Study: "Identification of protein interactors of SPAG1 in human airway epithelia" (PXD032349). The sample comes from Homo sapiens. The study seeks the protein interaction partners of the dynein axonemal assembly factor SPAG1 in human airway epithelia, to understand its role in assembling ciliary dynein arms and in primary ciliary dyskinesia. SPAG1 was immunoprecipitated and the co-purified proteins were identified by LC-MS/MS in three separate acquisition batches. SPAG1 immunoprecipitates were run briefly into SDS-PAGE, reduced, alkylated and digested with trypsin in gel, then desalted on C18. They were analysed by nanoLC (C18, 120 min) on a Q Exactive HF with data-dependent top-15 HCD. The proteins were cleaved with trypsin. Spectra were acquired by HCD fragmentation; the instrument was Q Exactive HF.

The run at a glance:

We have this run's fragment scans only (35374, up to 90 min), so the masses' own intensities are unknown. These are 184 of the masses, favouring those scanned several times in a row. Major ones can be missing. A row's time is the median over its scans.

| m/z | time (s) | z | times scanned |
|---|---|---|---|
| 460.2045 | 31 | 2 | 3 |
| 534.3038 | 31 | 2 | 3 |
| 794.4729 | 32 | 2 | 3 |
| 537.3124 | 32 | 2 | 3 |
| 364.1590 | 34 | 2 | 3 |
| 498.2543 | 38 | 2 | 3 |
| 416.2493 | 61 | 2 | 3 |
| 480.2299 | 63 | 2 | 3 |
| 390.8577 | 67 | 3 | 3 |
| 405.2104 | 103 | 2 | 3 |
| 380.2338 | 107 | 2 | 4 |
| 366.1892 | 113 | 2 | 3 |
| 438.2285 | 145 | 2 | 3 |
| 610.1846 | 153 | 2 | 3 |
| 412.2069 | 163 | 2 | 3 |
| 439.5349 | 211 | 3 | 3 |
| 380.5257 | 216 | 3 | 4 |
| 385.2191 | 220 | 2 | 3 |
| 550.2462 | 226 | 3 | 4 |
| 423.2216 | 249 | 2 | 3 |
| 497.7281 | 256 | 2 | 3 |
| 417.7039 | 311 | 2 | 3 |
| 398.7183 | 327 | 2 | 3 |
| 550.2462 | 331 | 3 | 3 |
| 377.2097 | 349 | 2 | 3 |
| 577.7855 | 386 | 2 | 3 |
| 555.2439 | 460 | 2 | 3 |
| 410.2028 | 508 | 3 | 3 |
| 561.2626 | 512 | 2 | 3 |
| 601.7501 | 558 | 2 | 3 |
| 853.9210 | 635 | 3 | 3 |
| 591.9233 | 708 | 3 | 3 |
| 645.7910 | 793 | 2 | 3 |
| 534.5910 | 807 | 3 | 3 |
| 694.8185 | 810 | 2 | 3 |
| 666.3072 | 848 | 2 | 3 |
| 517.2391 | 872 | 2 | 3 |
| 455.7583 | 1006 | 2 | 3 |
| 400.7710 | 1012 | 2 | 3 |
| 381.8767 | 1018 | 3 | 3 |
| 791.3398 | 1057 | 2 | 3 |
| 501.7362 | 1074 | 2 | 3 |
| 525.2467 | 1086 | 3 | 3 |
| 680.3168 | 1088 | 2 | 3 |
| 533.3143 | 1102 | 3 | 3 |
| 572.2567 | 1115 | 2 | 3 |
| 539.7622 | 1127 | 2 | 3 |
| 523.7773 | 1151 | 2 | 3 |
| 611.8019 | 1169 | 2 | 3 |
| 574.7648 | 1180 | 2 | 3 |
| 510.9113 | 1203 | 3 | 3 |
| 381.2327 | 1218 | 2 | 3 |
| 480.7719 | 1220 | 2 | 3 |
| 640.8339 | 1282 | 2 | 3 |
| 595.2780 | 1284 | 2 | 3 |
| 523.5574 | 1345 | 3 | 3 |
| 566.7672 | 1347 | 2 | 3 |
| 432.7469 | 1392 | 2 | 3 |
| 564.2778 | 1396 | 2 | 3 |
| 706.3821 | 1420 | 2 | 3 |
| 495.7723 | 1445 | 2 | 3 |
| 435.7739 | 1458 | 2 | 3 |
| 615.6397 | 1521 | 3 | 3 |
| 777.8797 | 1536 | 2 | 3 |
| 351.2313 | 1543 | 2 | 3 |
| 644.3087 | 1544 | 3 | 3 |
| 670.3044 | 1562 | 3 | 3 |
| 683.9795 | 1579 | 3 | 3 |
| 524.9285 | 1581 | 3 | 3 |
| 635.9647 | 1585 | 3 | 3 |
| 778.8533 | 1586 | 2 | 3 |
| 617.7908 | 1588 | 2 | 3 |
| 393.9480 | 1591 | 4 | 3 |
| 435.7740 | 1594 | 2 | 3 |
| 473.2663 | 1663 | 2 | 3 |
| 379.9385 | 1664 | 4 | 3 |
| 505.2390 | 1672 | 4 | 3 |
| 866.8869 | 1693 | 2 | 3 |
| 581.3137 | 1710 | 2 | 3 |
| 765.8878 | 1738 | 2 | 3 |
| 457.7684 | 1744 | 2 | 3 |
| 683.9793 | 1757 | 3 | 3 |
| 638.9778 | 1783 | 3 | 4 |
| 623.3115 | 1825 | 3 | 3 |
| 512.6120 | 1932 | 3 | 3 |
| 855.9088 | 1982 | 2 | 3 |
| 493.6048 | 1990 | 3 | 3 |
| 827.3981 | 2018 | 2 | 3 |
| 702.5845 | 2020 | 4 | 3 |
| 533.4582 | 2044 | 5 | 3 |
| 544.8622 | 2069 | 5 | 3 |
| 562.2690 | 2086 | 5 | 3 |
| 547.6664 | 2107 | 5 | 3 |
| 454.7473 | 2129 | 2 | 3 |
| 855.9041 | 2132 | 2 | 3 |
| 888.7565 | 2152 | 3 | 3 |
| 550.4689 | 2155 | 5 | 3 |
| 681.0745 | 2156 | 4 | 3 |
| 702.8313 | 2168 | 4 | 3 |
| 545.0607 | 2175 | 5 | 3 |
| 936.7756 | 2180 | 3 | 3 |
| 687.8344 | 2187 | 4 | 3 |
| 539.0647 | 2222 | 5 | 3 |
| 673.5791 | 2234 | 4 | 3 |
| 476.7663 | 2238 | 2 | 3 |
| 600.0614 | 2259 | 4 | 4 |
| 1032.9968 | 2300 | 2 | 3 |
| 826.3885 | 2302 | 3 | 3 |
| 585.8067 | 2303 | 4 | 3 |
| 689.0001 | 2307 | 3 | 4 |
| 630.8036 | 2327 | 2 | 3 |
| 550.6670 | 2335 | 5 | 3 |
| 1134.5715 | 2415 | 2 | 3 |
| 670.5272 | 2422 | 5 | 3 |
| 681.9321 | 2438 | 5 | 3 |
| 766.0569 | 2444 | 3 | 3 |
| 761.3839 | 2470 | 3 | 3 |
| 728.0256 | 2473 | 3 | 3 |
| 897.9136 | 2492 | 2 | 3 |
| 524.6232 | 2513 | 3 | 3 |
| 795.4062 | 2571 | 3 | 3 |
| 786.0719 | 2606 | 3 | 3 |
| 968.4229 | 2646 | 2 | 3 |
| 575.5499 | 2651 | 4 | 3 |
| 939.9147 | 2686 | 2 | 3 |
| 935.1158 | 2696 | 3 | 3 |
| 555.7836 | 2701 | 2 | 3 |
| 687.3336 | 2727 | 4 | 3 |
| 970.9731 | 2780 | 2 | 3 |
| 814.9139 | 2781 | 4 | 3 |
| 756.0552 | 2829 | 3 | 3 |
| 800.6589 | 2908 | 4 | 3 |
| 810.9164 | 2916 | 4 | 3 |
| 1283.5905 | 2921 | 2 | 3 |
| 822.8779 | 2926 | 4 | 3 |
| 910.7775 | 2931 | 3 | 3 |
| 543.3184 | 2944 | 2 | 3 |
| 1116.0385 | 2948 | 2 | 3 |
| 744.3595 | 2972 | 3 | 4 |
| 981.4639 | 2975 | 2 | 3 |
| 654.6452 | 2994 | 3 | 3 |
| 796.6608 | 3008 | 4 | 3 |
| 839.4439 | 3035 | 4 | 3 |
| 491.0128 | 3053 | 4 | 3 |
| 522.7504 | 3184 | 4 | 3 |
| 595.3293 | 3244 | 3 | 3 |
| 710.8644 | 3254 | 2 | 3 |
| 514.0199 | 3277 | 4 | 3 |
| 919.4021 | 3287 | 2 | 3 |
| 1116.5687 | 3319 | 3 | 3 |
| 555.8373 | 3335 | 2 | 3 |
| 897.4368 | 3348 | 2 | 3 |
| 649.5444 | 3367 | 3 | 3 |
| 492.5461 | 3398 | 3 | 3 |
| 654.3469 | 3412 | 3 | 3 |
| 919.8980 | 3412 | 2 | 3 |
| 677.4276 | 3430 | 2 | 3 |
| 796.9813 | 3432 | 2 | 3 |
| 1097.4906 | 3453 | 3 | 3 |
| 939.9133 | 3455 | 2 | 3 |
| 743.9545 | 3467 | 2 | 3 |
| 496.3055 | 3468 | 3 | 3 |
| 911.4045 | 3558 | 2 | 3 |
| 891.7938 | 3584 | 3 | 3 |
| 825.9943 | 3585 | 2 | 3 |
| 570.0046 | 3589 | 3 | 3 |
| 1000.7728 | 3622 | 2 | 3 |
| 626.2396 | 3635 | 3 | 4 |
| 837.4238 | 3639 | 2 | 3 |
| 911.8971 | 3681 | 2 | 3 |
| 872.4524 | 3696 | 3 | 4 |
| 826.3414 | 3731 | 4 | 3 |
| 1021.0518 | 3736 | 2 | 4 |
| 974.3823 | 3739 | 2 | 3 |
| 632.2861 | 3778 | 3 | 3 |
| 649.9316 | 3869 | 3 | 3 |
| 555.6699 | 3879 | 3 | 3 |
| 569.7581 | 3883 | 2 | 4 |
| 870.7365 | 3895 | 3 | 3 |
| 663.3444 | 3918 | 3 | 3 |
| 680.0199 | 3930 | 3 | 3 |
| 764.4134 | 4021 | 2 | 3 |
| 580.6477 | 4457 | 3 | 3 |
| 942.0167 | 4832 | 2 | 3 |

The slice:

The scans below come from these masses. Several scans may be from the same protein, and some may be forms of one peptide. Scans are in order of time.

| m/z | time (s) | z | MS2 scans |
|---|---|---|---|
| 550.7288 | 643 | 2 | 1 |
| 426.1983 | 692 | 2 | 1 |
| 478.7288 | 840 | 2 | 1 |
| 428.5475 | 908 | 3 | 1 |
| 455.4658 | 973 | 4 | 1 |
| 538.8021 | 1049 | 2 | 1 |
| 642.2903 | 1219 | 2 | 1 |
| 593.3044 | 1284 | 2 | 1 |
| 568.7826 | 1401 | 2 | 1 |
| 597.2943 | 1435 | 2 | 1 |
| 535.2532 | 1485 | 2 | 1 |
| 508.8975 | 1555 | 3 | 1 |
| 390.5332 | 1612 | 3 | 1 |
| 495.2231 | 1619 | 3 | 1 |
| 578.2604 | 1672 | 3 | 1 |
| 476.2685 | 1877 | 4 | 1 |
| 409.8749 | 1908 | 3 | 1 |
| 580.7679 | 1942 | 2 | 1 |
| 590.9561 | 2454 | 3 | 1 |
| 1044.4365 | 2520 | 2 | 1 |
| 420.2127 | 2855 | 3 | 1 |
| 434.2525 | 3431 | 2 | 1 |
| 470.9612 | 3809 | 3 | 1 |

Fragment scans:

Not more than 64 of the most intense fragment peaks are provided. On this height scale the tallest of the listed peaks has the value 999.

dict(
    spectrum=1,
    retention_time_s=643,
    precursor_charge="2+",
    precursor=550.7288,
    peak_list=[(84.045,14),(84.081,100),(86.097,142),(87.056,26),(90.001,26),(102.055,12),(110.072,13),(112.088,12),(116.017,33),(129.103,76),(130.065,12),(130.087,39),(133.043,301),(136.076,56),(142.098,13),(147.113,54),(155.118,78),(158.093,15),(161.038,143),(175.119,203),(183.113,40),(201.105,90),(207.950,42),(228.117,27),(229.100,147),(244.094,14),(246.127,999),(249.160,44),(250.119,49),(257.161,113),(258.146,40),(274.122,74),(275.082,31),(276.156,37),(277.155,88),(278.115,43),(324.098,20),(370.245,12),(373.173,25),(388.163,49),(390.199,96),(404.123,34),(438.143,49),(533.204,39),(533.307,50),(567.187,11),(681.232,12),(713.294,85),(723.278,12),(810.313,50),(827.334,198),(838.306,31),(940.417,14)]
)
Peak labels: E-H2O immonium 84.045 | K-NH3 immonium 84.081 | L/I immonium 86.097 | N immonium 87.056 | E immonium 102.055 | y1-H2O 129.103 | y1-NH3 130.087 | a1 133.043 | Y immonium 136.076 | y1 147.113 | internal NE 244.094 | a2 246.127 | internal NY-CO 250.119 | y2-H2O 258.146 | b2 274.122 | internal C[+57.0215]N 275.082 | y2 276.156 | internal NY 278.115 | y3-NH3 373.173 | b3 388.163 | y3 390.199 | internal C[+57.0215]NE 404.123 | internal NYC[+57.0215] 438.143 | y4-NH3 533.204 | internal YC[+57.0215]NE 567.187 | y5 713.294 | y6-NH3 810.313 | y6 827.334 | y7 940.417
Peptide matches: {"C[+57.0215]INYC[+57.0215]NEK": "99%"}
Source protein: Unconventional myosin-VI (MYO6, Q9UM54) (or a close relative)

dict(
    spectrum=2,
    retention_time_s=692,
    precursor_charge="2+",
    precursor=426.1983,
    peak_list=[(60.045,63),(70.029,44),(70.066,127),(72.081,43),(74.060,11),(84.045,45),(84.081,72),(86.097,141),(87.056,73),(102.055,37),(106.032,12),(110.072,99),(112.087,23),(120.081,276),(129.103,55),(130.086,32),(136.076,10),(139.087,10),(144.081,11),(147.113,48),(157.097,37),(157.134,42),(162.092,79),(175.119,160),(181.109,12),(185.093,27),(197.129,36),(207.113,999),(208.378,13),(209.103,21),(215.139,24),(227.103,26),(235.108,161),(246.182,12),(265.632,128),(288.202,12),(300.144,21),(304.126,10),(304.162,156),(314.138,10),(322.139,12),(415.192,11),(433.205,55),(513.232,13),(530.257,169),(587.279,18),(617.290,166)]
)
Peak labels: a1 60.045 | P immonium 70.066 | E-H2O immonium 84.045 | E immonium 102.055 | R-NH3 immonium 112.087 | F immonium 120.081 | internal SP-CO 157.097 | y1 175.119 | internal SP 185.093 | a2 207.113 | internal PE 227.103 | b2 235.108 | y4^2 265.632 | y5-H2O^2 300.144 | b3-H2O 304.126 | y2 304.162 | b3 322.139 | y3-H2O 415.192 | y3 433.205 | y4-NH3 513.232 | y4 530.257 | y5 617.290
Peptide matches: {"SFSPEER": "98%"}
Source protein: Tight junction protein 2 (TJP2, Q9UDY2)

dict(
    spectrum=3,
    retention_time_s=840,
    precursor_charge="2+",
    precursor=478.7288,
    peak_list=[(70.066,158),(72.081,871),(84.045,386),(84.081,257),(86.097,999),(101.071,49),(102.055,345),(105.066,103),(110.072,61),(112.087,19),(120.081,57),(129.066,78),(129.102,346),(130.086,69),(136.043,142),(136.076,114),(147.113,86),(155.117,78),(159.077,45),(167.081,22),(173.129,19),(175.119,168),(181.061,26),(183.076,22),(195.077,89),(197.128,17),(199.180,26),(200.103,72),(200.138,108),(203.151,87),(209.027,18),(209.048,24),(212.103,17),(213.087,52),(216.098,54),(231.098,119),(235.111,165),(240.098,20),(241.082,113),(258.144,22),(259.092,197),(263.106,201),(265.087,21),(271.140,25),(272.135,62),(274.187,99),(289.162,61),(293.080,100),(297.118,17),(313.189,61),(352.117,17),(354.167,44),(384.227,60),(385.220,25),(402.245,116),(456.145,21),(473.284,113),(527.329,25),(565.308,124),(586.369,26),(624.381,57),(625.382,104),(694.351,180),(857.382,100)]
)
Peak labels: V immonium 72.081 | E-H2O immonium 84.045 | L/I immonium 86.097 | E immonium 102.055 | R-NH3 immonium 112.087 | Y immonium 136.076 | y1 175.119 | a2 235.111 | b2 263.106 | internal M[+31.9898]E-CO 265.087 | y2-NH3 272.135 | y2 289.162 | internal M[+31.9898]E 293.080 | y3-NH3 385.220 | y3 402.245 | internal M[+31.9898]EY 456.145 | y4 565.308 | y5 694.351 | y6 857.382
Peptide matches: {"VM[+31.9898]EYINR": "90%"}
Source protein: Clathrin heavy chain 1 (CLTC, Q00610)

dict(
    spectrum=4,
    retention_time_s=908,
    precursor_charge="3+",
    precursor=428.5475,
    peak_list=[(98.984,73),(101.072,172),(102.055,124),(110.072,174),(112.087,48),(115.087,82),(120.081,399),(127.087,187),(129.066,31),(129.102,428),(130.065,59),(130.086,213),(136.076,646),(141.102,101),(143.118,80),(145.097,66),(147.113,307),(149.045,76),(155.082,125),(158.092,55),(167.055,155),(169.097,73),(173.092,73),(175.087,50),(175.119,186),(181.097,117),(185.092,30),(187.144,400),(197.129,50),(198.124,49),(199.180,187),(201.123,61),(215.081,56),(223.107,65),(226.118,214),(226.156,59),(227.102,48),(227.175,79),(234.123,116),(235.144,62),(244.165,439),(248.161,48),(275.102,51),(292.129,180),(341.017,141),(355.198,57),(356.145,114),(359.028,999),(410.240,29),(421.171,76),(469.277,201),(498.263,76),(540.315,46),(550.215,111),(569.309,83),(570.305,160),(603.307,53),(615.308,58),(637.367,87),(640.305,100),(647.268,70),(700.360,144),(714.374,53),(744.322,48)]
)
Peak labels: none
Peptide matches: none found

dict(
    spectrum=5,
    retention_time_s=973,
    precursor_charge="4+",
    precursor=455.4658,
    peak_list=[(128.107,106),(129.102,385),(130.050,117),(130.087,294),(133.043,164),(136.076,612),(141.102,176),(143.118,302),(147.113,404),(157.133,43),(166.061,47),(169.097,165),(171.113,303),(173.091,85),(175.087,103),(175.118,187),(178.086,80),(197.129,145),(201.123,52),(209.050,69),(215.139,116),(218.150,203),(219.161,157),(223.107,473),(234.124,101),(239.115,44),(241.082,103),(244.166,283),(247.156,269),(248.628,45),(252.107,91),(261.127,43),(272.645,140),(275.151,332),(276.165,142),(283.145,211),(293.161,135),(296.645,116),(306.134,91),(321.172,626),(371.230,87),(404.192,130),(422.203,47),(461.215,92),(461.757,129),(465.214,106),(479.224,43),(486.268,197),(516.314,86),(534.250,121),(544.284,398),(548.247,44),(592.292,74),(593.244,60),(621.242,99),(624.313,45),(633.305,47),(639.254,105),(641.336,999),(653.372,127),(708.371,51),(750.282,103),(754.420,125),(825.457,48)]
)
Peak labels: a1 128.107 | y1-H2O 129.102 | y1-NH3 130.087 | C(cam) immonium 133.043 | y1 147.113 | y2-NH3 201.123 | y2 218.150 | b2-H2O 275.151 | b2 293.161 | b3-H2O 404.192 | b3 422.203 | b4-H2O 461.215 | y9^2 461.757 | b4 479.224 | y5 516.314 | b5-H2O 621.242 | b5 639.254 | y6 653.372 | b6-H2O 750.282 | y7 754.420 | y8 825.457
Peptide matches: {"[+42.0106]-IHEGC[+57.0215]EEPATHNALAK": "90%"}
Source protein: Clathrin heavy chain 1 (CLTC, Q00610)

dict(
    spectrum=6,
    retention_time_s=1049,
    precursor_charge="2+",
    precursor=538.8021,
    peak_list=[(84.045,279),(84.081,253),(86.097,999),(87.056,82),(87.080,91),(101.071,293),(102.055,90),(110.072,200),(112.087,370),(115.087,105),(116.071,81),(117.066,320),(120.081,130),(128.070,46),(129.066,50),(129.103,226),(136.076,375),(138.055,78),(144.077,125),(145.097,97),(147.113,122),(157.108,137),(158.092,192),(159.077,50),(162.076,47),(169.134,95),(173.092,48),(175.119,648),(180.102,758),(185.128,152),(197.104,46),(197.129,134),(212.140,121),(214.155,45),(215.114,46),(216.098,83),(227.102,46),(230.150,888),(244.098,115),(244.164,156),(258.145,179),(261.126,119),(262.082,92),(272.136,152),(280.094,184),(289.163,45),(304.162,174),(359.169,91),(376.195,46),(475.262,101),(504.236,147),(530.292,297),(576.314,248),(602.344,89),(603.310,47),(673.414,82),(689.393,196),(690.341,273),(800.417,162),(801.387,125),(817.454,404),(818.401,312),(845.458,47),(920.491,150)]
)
Peak labels: L/I immonium 86.097 | R-NH3 immonium 112.087 | F immonium 120.081 | y1-H2O 157.108 | y1-NH3 158.092 | y1 175.119 | b2-NH3 197.104 | y2-NH3 215.114 | internal AVS 258.145 | y3-NH3 272.136 | y3 289.163 | y4-NH3 359.169 | y4 376.195 | y5 475.262 | p-NH3^2 530.292 | b6 602.344 | b9 845.458 | y10 920.491
Peptide matches: {"RGFGIAVSGGR": "99%"}
Source protein: Tight junction protein 2 (TJP2, Q9UDY2)

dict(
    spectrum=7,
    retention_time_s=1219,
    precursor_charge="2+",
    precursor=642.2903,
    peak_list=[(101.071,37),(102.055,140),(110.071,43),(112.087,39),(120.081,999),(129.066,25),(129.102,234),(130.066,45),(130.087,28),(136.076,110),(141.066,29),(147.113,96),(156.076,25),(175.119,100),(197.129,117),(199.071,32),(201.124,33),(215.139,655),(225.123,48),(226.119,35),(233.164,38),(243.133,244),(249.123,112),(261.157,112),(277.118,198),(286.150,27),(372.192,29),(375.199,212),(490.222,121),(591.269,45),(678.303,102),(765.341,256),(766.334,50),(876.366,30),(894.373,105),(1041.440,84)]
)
Peak labels: a1 102.055 | F immonium 120.081 | y1-H2O 129.102 | y1-NH3 130.087 | y1 147.113 | a2 215.139 | b2-H2O 225.123 | b2 243.133 | internal FE-CO 249.123 | y2 261.157 | internal FE 277.118 | b3-H2O 372.192 | y3 375.199 | y4 490.222 | y5 591.269 | y6 678.303 | y7 765.341 | y8-H2O 876.366 | y8 894.373 | y9 1041.440
Peptide matches: {"ELFESSTN[+0.9840]NNK": "90%", "ELFESSTNN[+0.9840]NK": "5%"}
Positional isomers that this scan does not fully resolve.
Source protein: Unconventional myosin-VI (MYO6, Q9UM54)

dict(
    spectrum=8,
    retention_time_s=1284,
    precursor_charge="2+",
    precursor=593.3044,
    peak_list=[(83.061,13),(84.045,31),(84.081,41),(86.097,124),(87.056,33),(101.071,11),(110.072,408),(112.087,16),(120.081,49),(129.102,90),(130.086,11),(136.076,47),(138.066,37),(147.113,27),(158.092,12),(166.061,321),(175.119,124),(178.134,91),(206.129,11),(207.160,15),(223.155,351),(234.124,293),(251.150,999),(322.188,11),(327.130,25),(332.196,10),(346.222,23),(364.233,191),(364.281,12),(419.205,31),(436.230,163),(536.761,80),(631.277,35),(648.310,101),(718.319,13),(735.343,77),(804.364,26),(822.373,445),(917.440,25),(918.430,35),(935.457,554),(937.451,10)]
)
Peak labels: L/I immonium 86.097 | N immonium 87.056 | H immonium 110.072 | R-NH3 immonium 112.087 | F immonium 120.081 | y1-NH3 158.092 | y1 175.119 | a2 223.155 | b2 251.150 | y2 322.188 | internal PDN 327.130 | b3-H2O 346.222 | b3 364.233 | y3-NH3 419.205 | y3 436.230 | y9^2 536.761 | y5-NH3 631.277 | y5 648.310 | y6-NH3 718.319 | y6 735.343 | y7-H2O 804.364 | y7 822.373 | y8-H2O 917.440 | y8-NH3 918.430 | y8 935.457
Peptide matches: {"LHLSSPDNFR": "99%"}
Source protein: Unconventional myosin-VI (MYO6, Q9UM54)

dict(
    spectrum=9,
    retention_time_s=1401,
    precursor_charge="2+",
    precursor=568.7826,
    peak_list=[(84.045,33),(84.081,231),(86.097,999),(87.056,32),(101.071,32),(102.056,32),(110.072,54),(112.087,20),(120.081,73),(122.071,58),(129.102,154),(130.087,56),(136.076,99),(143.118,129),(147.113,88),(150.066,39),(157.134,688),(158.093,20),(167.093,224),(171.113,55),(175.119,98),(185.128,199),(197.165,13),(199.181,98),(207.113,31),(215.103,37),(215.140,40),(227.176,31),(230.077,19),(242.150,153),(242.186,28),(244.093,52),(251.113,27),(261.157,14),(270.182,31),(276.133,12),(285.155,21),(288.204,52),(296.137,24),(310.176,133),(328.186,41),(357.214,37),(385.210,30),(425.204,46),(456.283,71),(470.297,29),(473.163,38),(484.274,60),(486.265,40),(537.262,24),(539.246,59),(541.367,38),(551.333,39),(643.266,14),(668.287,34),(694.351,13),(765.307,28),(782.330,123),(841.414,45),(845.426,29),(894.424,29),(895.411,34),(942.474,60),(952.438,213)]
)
Peak labels: E-H2O immonium 84.045 | K-NH3 immonium 84.081 | L/I immonium 86.097 | N immonium 87.056 | E immonium 102.056 | y1-H2O 129.102 | y1-NH3 130.087 | Y immonium 136.076 | internal LG-CO 143.118 | y1 147.113 | a2 157.134 | internal LG 171.113 | b2 185.128 | internal ND 230.077 | b3 242.150 | internal NE 244.093 | internal GLN 285.155 | y2 310.176 | y3 425.204 | internal NEND 473.163 | y4 539.246 | y5 668.287 | b7-H2O 694.351 | y6-NH3 765.307 | y6 782.330 | y7 895.411 | y8 952.438
Peptide matches: {"ALGLNENDYK": "99%"}
Source protein: Unconventional myosin-VI (MYO6, Q9UM54)

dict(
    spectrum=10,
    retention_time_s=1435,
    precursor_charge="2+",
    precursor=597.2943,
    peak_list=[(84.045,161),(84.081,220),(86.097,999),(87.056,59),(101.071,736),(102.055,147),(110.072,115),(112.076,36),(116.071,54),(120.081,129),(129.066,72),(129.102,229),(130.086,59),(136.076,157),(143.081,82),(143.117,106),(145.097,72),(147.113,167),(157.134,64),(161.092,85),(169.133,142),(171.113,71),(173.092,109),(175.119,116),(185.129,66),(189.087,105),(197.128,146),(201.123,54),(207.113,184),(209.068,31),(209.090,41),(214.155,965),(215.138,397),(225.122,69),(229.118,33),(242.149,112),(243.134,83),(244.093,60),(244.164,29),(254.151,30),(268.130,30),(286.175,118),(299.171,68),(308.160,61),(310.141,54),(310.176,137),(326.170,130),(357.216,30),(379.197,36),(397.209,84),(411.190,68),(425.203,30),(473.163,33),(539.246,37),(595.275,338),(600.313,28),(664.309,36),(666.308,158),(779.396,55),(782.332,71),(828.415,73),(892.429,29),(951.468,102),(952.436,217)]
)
Relative to scan 9, this peptide measures about 57.02 Da heavier. Recurring here: that scan's y1, y2, y3, y4, y6 and y8. Moved by the same mass: scan 9's b2 to 242.149, b3 to 299.171.
Peak labels: E-H2O immonium 84.045 | K-NH3 immonium 84.081 | L/I immonium 86.097 | N immonium 87.056 | a1 101.071 | E immonium 102.055 | b1 129.066 | y1-H2O 129.102 | y1-NH3 130.086 | Y immonium 136.076 | internal LG-CO 143.117 | y1 147.113 | internal LG 171.113 | a2 214.155 | b2 242.149 | internal NE 244.093 | b3 299.171 | y2 310.176 | y3 425.203 | internal NEND 473.163 | y4 539.246 | y6 782.332 | y8 952.436
Peptide matches: {"[+57.0215]-ALGLNENDYK": "70%", "something else": "30%"}
Source protein: Unconventional myosin-VI (MYO6, Q9UM54), if the peptide is right

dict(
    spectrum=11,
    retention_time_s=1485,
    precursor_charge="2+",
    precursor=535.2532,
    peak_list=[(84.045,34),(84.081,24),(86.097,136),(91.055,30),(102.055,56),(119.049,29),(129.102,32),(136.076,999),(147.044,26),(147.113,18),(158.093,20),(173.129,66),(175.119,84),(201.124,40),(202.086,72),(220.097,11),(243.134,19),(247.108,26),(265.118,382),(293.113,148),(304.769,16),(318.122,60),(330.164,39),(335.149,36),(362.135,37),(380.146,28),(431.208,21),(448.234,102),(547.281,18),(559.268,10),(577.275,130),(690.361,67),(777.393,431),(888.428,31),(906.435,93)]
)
Peak labels: E-H2O immonium 84.045 | L/I immonium 86.097 | E immonium 102.055 | Y immonium 136.076 | y1-NH3 158.093 | internal SL-CO 173.129 | y1 175.119 | internal SL 201.124 | internal LE 243.134 | a2 265.118 | b2 293.113 | y2-NH3 318.122 | internal ESL 330.164 | y2 335.149 | b3-H2O 362.135 | b3 380.146 | y3-NH3 431.208 | y3 448.234 | y4-H2O 559.268 | y4 577.275 | y5 690.361 | y6 777.393 | y7-H2O 888.428 | y7 906.435
Peptide matches: {"YESLELC[+57.0215]R": "99%"}
Source protein: Clathrin heavy chain 1 (CLTC, Q00610)

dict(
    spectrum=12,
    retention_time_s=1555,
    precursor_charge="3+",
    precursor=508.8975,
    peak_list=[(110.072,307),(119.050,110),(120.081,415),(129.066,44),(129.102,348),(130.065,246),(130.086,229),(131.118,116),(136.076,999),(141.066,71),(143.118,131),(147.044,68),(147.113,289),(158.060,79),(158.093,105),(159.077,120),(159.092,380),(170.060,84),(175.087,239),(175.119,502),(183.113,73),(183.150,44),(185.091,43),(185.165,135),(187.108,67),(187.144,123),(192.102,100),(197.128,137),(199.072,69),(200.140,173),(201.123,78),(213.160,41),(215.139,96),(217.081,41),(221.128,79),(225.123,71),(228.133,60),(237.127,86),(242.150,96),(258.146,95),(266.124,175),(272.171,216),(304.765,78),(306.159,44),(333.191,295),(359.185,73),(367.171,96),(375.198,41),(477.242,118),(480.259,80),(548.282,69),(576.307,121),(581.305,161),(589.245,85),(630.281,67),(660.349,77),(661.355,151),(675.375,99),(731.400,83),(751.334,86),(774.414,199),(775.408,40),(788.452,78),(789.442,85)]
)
Peak labels: H immonium 110.072 | F immonium 120.081 | b1 129.066 | y1-H2O 129.102 | y1-NH3 130.086 | y1 147.113 | W immonium 159.092 | b3-H2O^2 175.087 | b2 266.124 | y2 333.191 | b3 367.171 | y3 480.259 | y4 581.305 | y10^2 630.281
Peptide matches: {"[+57.0215]-AHTM[+15.9949]TDDVTFWK": "45%", "AH[+57.0215]TM[+15.9949]TDDVTFWK": "45%"}
Positional isomers that this scan does not fully resolve.
Source protein: Clathrin heavy chain 1 (CLTC, Q00610)

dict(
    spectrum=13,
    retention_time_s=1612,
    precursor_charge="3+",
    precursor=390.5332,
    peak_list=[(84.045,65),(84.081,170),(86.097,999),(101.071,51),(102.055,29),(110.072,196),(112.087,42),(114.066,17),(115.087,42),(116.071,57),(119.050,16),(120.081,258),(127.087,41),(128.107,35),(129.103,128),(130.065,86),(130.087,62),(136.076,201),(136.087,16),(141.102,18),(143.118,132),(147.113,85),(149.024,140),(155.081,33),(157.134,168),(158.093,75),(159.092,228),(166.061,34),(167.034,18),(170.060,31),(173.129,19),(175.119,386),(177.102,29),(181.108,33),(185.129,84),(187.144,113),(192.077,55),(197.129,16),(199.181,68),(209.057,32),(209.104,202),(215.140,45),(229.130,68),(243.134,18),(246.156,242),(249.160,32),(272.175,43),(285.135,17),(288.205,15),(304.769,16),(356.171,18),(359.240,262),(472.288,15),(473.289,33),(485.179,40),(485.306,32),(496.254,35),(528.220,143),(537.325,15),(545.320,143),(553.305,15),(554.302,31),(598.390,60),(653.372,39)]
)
Peak labels: L/I immonium 86.097 | H immonium 110.072 | R-NH3 immonium 112.087 | F immonium 120.081 | internal GP-CO 127.087 | internal GP 155.081 | internal IA-CO 157.134 | y1-NH3 158.093 | W immonium 159.092 | y1 175.119 | a2 181.108 | internal IA 185.129 | b2 209.104 | y2-NH3 229.130 | y2 246.156 | internal HF 285.135 | b3 356.171 | y3 359.240 | b5 528.220 | y4 545.320
Peptide matches: {"AHFDGPWIAR": "99%"}
Source protein: Unconventional myosin-VI (MYO6, Q9UM54)

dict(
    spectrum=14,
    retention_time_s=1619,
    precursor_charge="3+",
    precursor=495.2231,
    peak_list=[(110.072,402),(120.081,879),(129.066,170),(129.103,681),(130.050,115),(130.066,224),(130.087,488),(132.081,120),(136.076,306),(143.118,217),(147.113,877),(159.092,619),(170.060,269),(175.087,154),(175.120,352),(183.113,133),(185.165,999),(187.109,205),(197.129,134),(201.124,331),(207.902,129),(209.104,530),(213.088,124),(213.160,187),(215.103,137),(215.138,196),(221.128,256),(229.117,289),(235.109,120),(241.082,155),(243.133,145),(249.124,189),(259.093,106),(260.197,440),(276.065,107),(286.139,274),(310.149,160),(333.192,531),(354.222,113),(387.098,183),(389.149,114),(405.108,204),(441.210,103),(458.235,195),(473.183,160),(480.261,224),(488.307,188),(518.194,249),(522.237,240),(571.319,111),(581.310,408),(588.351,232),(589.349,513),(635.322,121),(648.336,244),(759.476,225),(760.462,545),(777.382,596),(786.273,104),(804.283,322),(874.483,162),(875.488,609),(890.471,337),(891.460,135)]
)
Peak labels: H immonium 110.072 | F immonium 120.081 | y1-H2O 129.103 | y1-NH3 130.087 | y1 147.113 | W immonium 159.092 | b2 209.104 | b3 310.149 | y2 333.192 | b4 473.183 | y3 480.261 | y4 581.310 | b7-H2O 786.273 | b7 804.283
Peptide matches: {"AHTM[+31.9898]TDDVTFWK": "85%", "something else": "15%"}
Source protein: Clathrin heavy chain 1 (CLTC, Q00610)

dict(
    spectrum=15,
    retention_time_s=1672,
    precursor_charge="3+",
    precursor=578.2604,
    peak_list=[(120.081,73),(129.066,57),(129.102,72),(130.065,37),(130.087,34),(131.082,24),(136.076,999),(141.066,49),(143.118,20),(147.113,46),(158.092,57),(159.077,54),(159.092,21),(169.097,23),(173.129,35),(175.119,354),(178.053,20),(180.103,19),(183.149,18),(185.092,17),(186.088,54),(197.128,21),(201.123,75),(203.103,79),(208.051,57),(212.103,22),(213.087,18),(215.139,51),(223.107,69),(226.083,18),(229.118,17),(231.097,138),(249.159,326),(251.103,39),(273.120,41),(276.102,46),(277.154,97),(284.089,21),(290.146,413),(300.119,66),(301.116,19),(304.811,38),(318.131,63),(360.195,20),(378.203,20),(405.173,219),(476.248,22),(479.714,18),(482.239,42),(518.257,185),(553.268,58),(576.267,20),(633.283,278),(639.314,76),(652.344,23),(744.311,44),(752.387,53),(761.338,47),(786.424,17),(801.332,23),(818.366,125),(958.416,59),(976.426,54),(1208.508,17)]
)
Peak labels: internal GT-CO 131.082 | Y immonium 136.076 | internal GT-H2O 141.066 | y1-NH3 158.092 | internal GT 159.077 | y1 175.119 | internal GQ 186.088 | internal LT-H2O 197.128 | internal DI-CO 201.123 | internal TE-CO 203.103 | internal TE-H2O 213.087 | internal LT 215.139 | internal SY-CO 223.107 | internal DI 229.118 | internal TE 231.097 | a2 249.159 | internal SY 251.103 | y2-NH3 273.120 | b2 277.154 | y2 290.146 | internal TES-H2O 300.119 | internal GQD 301.116 | internal TES 318.131 | b3-H2O 360.195 | b3 378.203 | y3 405.173 | y9-H2O^2 479.714 | y4 518.257 | b5-H2O 576.267 | y5 633.283 | y6-NH3 744.311 | y6 761.338 | y7-NH3 801.332 | y7 818.366 | y9-H2O 958.416 | y9 976.426 | y11-H2O 1208.508
Peptide matches: {"YLTESYGTGQDIDDR": "99%"}
Source protein: Unconventional myosin-VI (MYO6, Q9UM54)

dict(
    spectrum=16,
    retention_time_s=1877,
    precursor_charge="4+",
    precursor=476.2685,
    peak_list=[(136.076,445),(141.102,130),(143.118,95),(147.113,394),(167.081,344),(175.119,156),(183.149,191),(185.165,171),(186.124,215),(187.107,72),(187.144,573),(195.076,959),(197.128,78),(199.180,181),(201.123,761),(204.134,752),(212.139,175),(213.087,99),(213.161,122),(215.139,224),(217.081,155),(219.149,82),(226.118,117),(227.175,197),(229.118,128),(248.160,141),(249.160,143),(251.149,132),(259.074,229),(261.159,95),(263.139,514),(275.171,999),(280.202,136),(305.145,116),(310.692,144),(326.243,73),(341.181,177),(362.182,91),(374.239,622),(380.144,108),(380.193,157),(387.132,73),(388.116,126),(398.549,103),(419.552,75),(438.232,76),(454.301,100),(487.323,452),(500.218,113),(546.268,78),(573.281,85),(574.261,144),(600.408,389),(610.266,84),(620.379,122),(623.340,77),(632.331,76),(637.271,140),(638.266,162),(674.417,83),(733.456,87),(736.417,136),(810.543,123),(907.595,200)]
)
Peak labels: y1 147.113 | y2-H2O 186.124 | y2-NH3 187.107 | y2 204.134 | b2-NH3 259.074 | y3 275.171 | internal LLV 326.243 | internal PDK 341.181 | internal ELH-H2O 362.182 | y4 374.239 | internal ELH 380.193 | b3-H2O 387.132 | b3-NH3 388.116 | internal PDKP 438.232 | y9^2 454.301 | y5 487.323 | b4-H2O 500.218 | y6 600.408 | b5-H2O 637.271 | b5-NH3 638.266 | y8 810.543 | y9 907.595
Peptide matches: {"QM[+15.9949]ELHPDKPPILLVAGK": "99%"}
Source protein: Unconventional myosin-VI (MYO6, Q9UM54)

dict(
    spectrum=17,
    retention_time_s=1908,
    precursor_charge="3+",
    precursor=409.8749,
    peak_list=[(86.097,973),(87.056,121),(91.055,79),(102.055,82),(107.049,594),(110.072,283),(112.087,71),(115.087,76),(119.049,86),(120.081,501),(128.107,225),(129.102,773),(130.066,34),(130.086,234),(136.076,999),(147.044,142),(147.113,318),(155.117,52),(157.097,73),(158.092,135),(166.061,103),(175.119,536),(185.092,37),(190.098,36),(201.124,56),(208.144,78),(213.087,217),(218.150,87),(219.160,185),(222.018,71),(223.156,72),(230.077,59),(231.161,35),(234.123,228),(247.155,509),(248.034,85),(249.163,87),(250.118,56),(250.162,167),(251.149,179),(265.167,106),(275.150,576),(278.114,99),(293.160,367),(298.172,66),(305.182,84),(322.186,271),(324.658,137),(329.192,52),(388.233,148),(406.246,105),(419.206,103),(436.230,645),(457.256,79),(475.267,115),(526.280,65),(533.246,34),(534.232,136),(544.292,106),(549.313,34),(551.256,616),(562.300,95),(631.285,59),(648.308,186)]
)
Compared with scan 8, the neutral mass is about 42.01 Da heavier. Shared peaks include that scan's y1, y2, y3 and y5. Shifted by that mass: that scan's b2 to 293.160, b3 to 406.246.
Peak labels: L/I immonium 86.097 | N immonium 87.056 | H immonium 110.072 | R-NH3 immonium 112.087 | F immonium 120.081 | a1 128.107 | internal SP-CO 157.097 | y1-NH3 158.092 | y1 175.119 | internal SP 185.092 | internal LS 201.124 | internal PD 213.087 | internal HL-CO 223.156 | internal DN 230.077 | internal HL 251.149 | a2 265.167 | b2-H2O 275.150 | b2 293.160 | y2 322.186 | y5^2 324.658 | b3-H2O 388.233 | b3 406.246 | y3-NH3 419.206 | y3 436.230 | b4-H2O 475.267 | y4-H2O 533.246 | y4-NH3 534.232 | y4 551.256 | b5-H2O 562.300 | y5-NH3 631.285 | y5 648.308
Peptide matches: {"[+42.0106]-LHLSSPDNFR": "70%", "something else": "30%"}
Source protein: Unconventional myosin-VI (MYO6, Q9UM54), if the peptide is right

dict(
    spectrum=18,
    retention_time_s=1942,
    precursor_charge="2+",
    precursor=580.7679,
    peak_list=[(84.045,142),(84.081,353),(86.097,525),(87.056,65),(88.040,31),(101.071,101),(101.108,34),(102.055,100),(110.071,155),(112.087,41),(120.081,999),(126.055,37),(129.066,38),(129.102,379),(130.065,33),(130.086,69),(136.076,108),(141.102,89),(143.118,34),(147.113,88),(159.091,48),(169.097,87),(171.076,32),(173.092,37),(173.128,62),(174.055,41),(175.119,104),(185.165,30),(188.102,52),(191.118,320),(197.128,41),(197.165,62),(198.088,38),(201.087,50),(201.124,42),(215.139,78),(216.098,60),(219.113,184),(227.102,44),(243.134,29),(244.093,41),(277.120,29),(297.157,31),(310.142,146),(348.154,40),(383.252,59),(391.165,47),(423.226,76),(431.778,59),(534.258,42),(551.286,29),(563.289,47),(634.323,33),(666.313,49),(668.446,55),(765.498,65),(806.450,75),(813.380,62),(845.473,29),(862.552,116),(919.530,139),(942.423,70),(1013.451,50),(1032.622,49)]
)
Peak labels: E-H2O immonium 84.045 | K-NH3 immonium 84.081 | L/I immonium 86.097 | D immonium 88.040 | Q immonium 101.071 | K immonium 101.108 | E immonium 102.055 | F immonium 120.081 | y1-H2O 129.102 | y1-NH3 130.086 | y1 147.113 | internal AE-CO 173.092 | a2 191.118 | internal AE 201.087 | internal DQ-CO 216.098 | b2 219.113 | internal DQ 244.093 | internal EF 277.120 | y2 310.142 | b3 348.154 | y3 423.226 | y4-NH3 534.258 | y4 551.286 | y5 666.313 | y6 813.380 | y7 942.423 | y8 1013.451
Peptide matches: {"FAEFDQIM[+31.9898]K": "90%"}
Source protein: Unconventional myosin-VI (MYO6, Q9UM54)

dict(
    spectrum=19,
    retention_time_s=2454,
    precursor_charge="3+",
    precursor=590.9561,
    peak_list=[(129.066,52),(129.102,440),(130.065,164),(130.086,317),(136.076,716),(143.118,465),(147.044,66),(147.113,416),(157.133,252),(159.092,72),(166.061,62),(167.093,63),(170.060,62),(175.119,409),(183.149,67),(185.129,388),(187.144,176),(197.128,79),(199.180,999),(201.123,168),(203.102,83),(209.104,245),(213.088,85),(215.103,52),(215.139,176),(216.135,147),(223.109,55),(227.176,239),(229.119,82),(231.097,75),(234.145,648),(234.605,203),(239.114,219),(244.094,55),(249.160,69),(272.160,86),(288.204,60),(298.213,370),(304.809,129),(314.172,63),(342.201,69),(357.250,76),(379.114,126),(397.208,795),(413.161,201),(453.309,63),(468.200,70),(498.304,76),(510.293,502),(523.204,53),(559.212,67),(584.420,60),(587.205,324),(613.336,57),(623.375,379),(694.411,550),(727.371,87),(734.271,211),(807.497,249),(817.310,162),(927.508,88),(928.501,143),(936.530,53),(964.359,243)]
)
Peak labels: none
Peptide matches: unknown

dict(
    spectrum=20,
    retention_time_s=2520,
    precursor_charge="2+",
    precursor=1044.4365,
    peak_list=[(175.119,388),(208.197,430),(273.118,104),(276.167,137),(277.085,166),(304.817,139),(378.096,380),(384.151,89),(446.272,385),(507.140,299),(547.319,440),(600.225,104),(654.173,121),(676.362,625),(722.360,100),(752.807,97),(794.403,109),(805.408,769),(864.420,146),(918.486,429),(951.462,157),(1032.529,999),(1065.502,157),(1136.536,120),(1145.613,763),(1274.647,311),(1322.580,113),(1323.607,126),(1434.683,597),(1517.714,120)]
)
Peak labels: y1 175.119 | y2 276.167 | internal M[+15.9949]E 277.085 | b3 378.096 | y4 446.272 | b4 507.140 | y5 547.319 | b5 654.173 | y6 676.362 | y7 805.408 | y8 918.486 | y9 1032.529 | y10 1145.613 | y11 1274.647 | y12 1434.683 | y13-CH4SO 1517.714
Peptide matches: {"DDM[+15.9949]EM[+15.9949]C[+57.0215]ELNLEETGLTR": "99%"}
Source protein: Unconventional myosin-VI (MYO6, Q9UM54)

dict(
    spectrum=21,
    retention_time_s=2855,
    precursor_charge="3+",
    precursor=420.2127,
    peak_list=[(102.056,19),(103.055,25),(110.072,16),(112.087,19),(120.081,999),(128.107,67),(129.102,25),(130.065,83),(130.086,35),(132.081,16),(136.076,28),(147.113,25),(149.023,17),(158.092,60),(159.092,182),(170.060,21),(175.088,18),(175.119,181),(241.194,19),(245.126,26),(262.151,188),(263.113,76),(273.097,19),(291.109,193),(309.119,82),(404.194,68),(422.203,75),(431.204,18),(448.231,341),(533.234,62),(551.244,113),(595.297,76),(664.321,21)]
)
Peak labels: E immonium 102.056 | H immonium 110.072 | R-NH3 immonium 112.087 | F immonium 120.081 | y1-NH3 158.092 | W immonium 159.092 | y1 175.119 | y2-NH3 245.126 | y2 262.151 | b2-H2O 291.109 | b2 309.119 | b3-H2O 404.194 | b3 422.203 | y3-NH3 431.204 | y3 448.231 | b4-H2O 533.234 | b4 551.244 | y4 595.297 | b5 664.321
Peptide matches: {"[+42.0106]-EHLELFWSR": "85%", "something else": "15%"}
Source protein: Clathrin heavy chain 1 (CLTC, Q00610) (or a close relative)

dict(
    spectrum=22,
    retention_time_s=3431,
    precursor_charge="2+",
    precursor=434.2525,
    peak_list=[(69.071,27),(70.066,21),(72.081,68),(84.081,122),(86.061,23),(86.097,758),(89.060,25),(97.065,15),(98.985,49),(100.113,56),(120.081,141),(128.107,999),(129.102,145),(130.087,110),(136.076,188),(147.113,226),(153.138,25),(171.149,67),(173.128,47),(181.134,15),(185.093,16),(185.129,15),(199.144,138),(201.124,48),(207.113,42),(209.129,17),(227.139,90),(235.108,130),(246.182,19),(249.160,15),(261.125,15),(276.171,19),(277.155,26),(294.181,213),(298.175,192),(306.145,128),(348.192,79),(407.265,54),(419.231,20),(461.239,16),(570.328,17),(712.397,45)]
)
Peak labels: K-NH3 immonium 84.081 | L/I immonium 86.097 | F immonium 120.081 | a1 128.107 | y1-H2O 129.102 | y1-NH3 130.087 | Y immonium 136.076 | y1 147.113 | a2 199.144 | internal AY-CO 207.113 | b2-H2O 209.129 | b2 227.139 | internal AY 235.108 | y2-H2O 276.171 | y2-NH3 277.155 | y2 294.181 | b3 298.175 | internal AAY 306.145 | y6-NH3^2 348.192 | y3 407.265 | internal AAYL 419.231 | b4 461.239 | y4 570.328 | y6 712.397
Peptide matches: {"[+42.0106]-IAAYLFK": "90%"}
Source protein: Clathrin heavy chain 1 (CLTC, Q00610)

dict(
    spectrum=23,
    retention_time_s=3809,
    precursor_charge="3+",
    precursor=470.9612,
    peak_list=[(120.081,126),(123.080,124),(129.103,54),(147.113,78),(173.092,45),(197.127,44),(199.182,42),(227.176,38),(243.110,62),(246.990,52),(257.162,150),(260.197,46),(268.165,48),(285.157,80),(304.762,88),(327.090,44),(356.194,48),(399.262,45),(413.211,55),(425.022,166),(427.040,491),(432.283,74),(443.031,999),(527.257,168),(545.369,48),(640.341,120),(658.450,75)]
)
Peak labels: y1-H2O 129.103 | y1 147.113 | a2 257.162 | y2 260.197 | b2 285.157 | internal LQN 356.194 | internal ILTA 399.262 | b3 413.211 | y4 432.283 | b4 527.257 | y5 545.369 | b5 640.341 | y6 658.450
Peptide matches: {"[+57.0215]-NLQNLLILTAIK": "75%", "something else": "25%"}
Source protein: Clathrin heavy chain 1 (CLTC, Q00610) (or a close relative), if the peptide is right

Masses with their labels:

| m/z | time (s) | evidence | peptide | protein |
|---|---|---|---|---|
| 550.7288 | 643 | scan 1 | C[+57.0215]INYC[+57.0215]NEK | MYO6 (or a close relative) |
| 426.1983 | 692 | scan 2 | SFSPEER | TJP2 |
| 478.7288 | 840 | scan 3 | VM[+31.9898]EYINR | CLTC |
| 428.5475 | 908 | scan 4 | unlabelled | - |
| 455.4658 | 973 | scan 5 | [+42.0106]-IHEGC[+57.0215]EEPATHNALAK | CLTC |
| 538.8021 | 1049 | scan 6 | RGFGIAVSGGR | TJP2 |
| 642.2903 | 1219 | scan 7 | ELFESSTN[+0.9840]NNK (site uncertain) | MYO6 |
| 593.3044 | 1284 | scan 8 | LHLSSPDNFR | MYO6 |
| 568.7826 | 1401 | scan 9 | ALGLNENDYK | MYO6 |
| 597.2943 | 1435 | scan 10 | [+57.0215]-ALGLNENDYK (uncertain) | MYO6, if the peptide is right |
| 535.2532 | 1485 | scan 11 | YESLELC[+57.0215]R | CLTC |
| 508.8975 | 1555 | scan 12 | [+57.0215]-AHTM[+15.9949]TDDVTFWK (site uncertain) | CLTC |
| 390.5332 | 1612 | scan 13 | AHFDGPWIAR | MYO6 |
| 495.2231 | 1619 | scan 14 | AHTM[+31.9898]TDDVTFWK | CLTC |
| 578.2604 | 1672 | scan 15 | YLTESYGTGQDIDDR | MYO6 |
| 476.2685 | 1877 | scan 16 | QM[+15.9949]ELHPDKPPILLVAGK | MYO6 |
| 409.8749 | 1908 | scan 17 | [+42.0106]-LHLSSPDNFR (uncertain) | MYO6, if the peptide is right |
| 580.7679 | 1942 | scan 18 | FAEFDQIM[+31.9898]K | MYO6 |
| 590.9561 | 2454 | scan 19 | unlabelled | - |
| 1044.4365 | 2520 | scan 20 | DDM[+15.9949]EM[+15.9949]C[+57.0215]ELNLEETGLTR | MYO6 |
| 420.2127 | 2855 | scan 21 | [+42.0106]-EHLELFWSR | CLTC (or a close relative) |
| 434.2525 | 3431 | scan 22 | [+42.0106]-IAAYLFK | CLTC |
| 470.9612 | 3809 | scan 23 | [+57.0215]-NLQNLLILTAIK (uncertain) | CLTC (or a close relative), if the peptide is right |

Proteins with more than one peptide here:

- Scans 1, 7, 8, 9, 13, 15, 16, 18 and 20: 9 peptides of Unconventional myosin-VI (MYO6, Q9UM54). These scans cover residues 167-181, 263-272, 472-479, 619-629, 741-750, 763-771 and 1204-1247 of its 1294 residues. 1 of the peptides could also come from a close relative. Scans 10 and 17 may belong here too.
- Scans 2 and 6: 2 peptides of Tight junction protein 2 (TJP2, Q9UDY2). These scans cover residues 42-52 and 413-419 of its 1190 residues.
- Scans 3, 5, 11, 12, 14, 21 and 22: 6 peptides of Clathrin heavy chain 1 (CLTC, Q00610). These scans cover residues 101-112, 430-437, 866-881, 1040-1046, 1334-1342 and 1510-1516 of its 1675 residues. 1 of the peptides could also come from a close relative. Scan 23 may belong here too.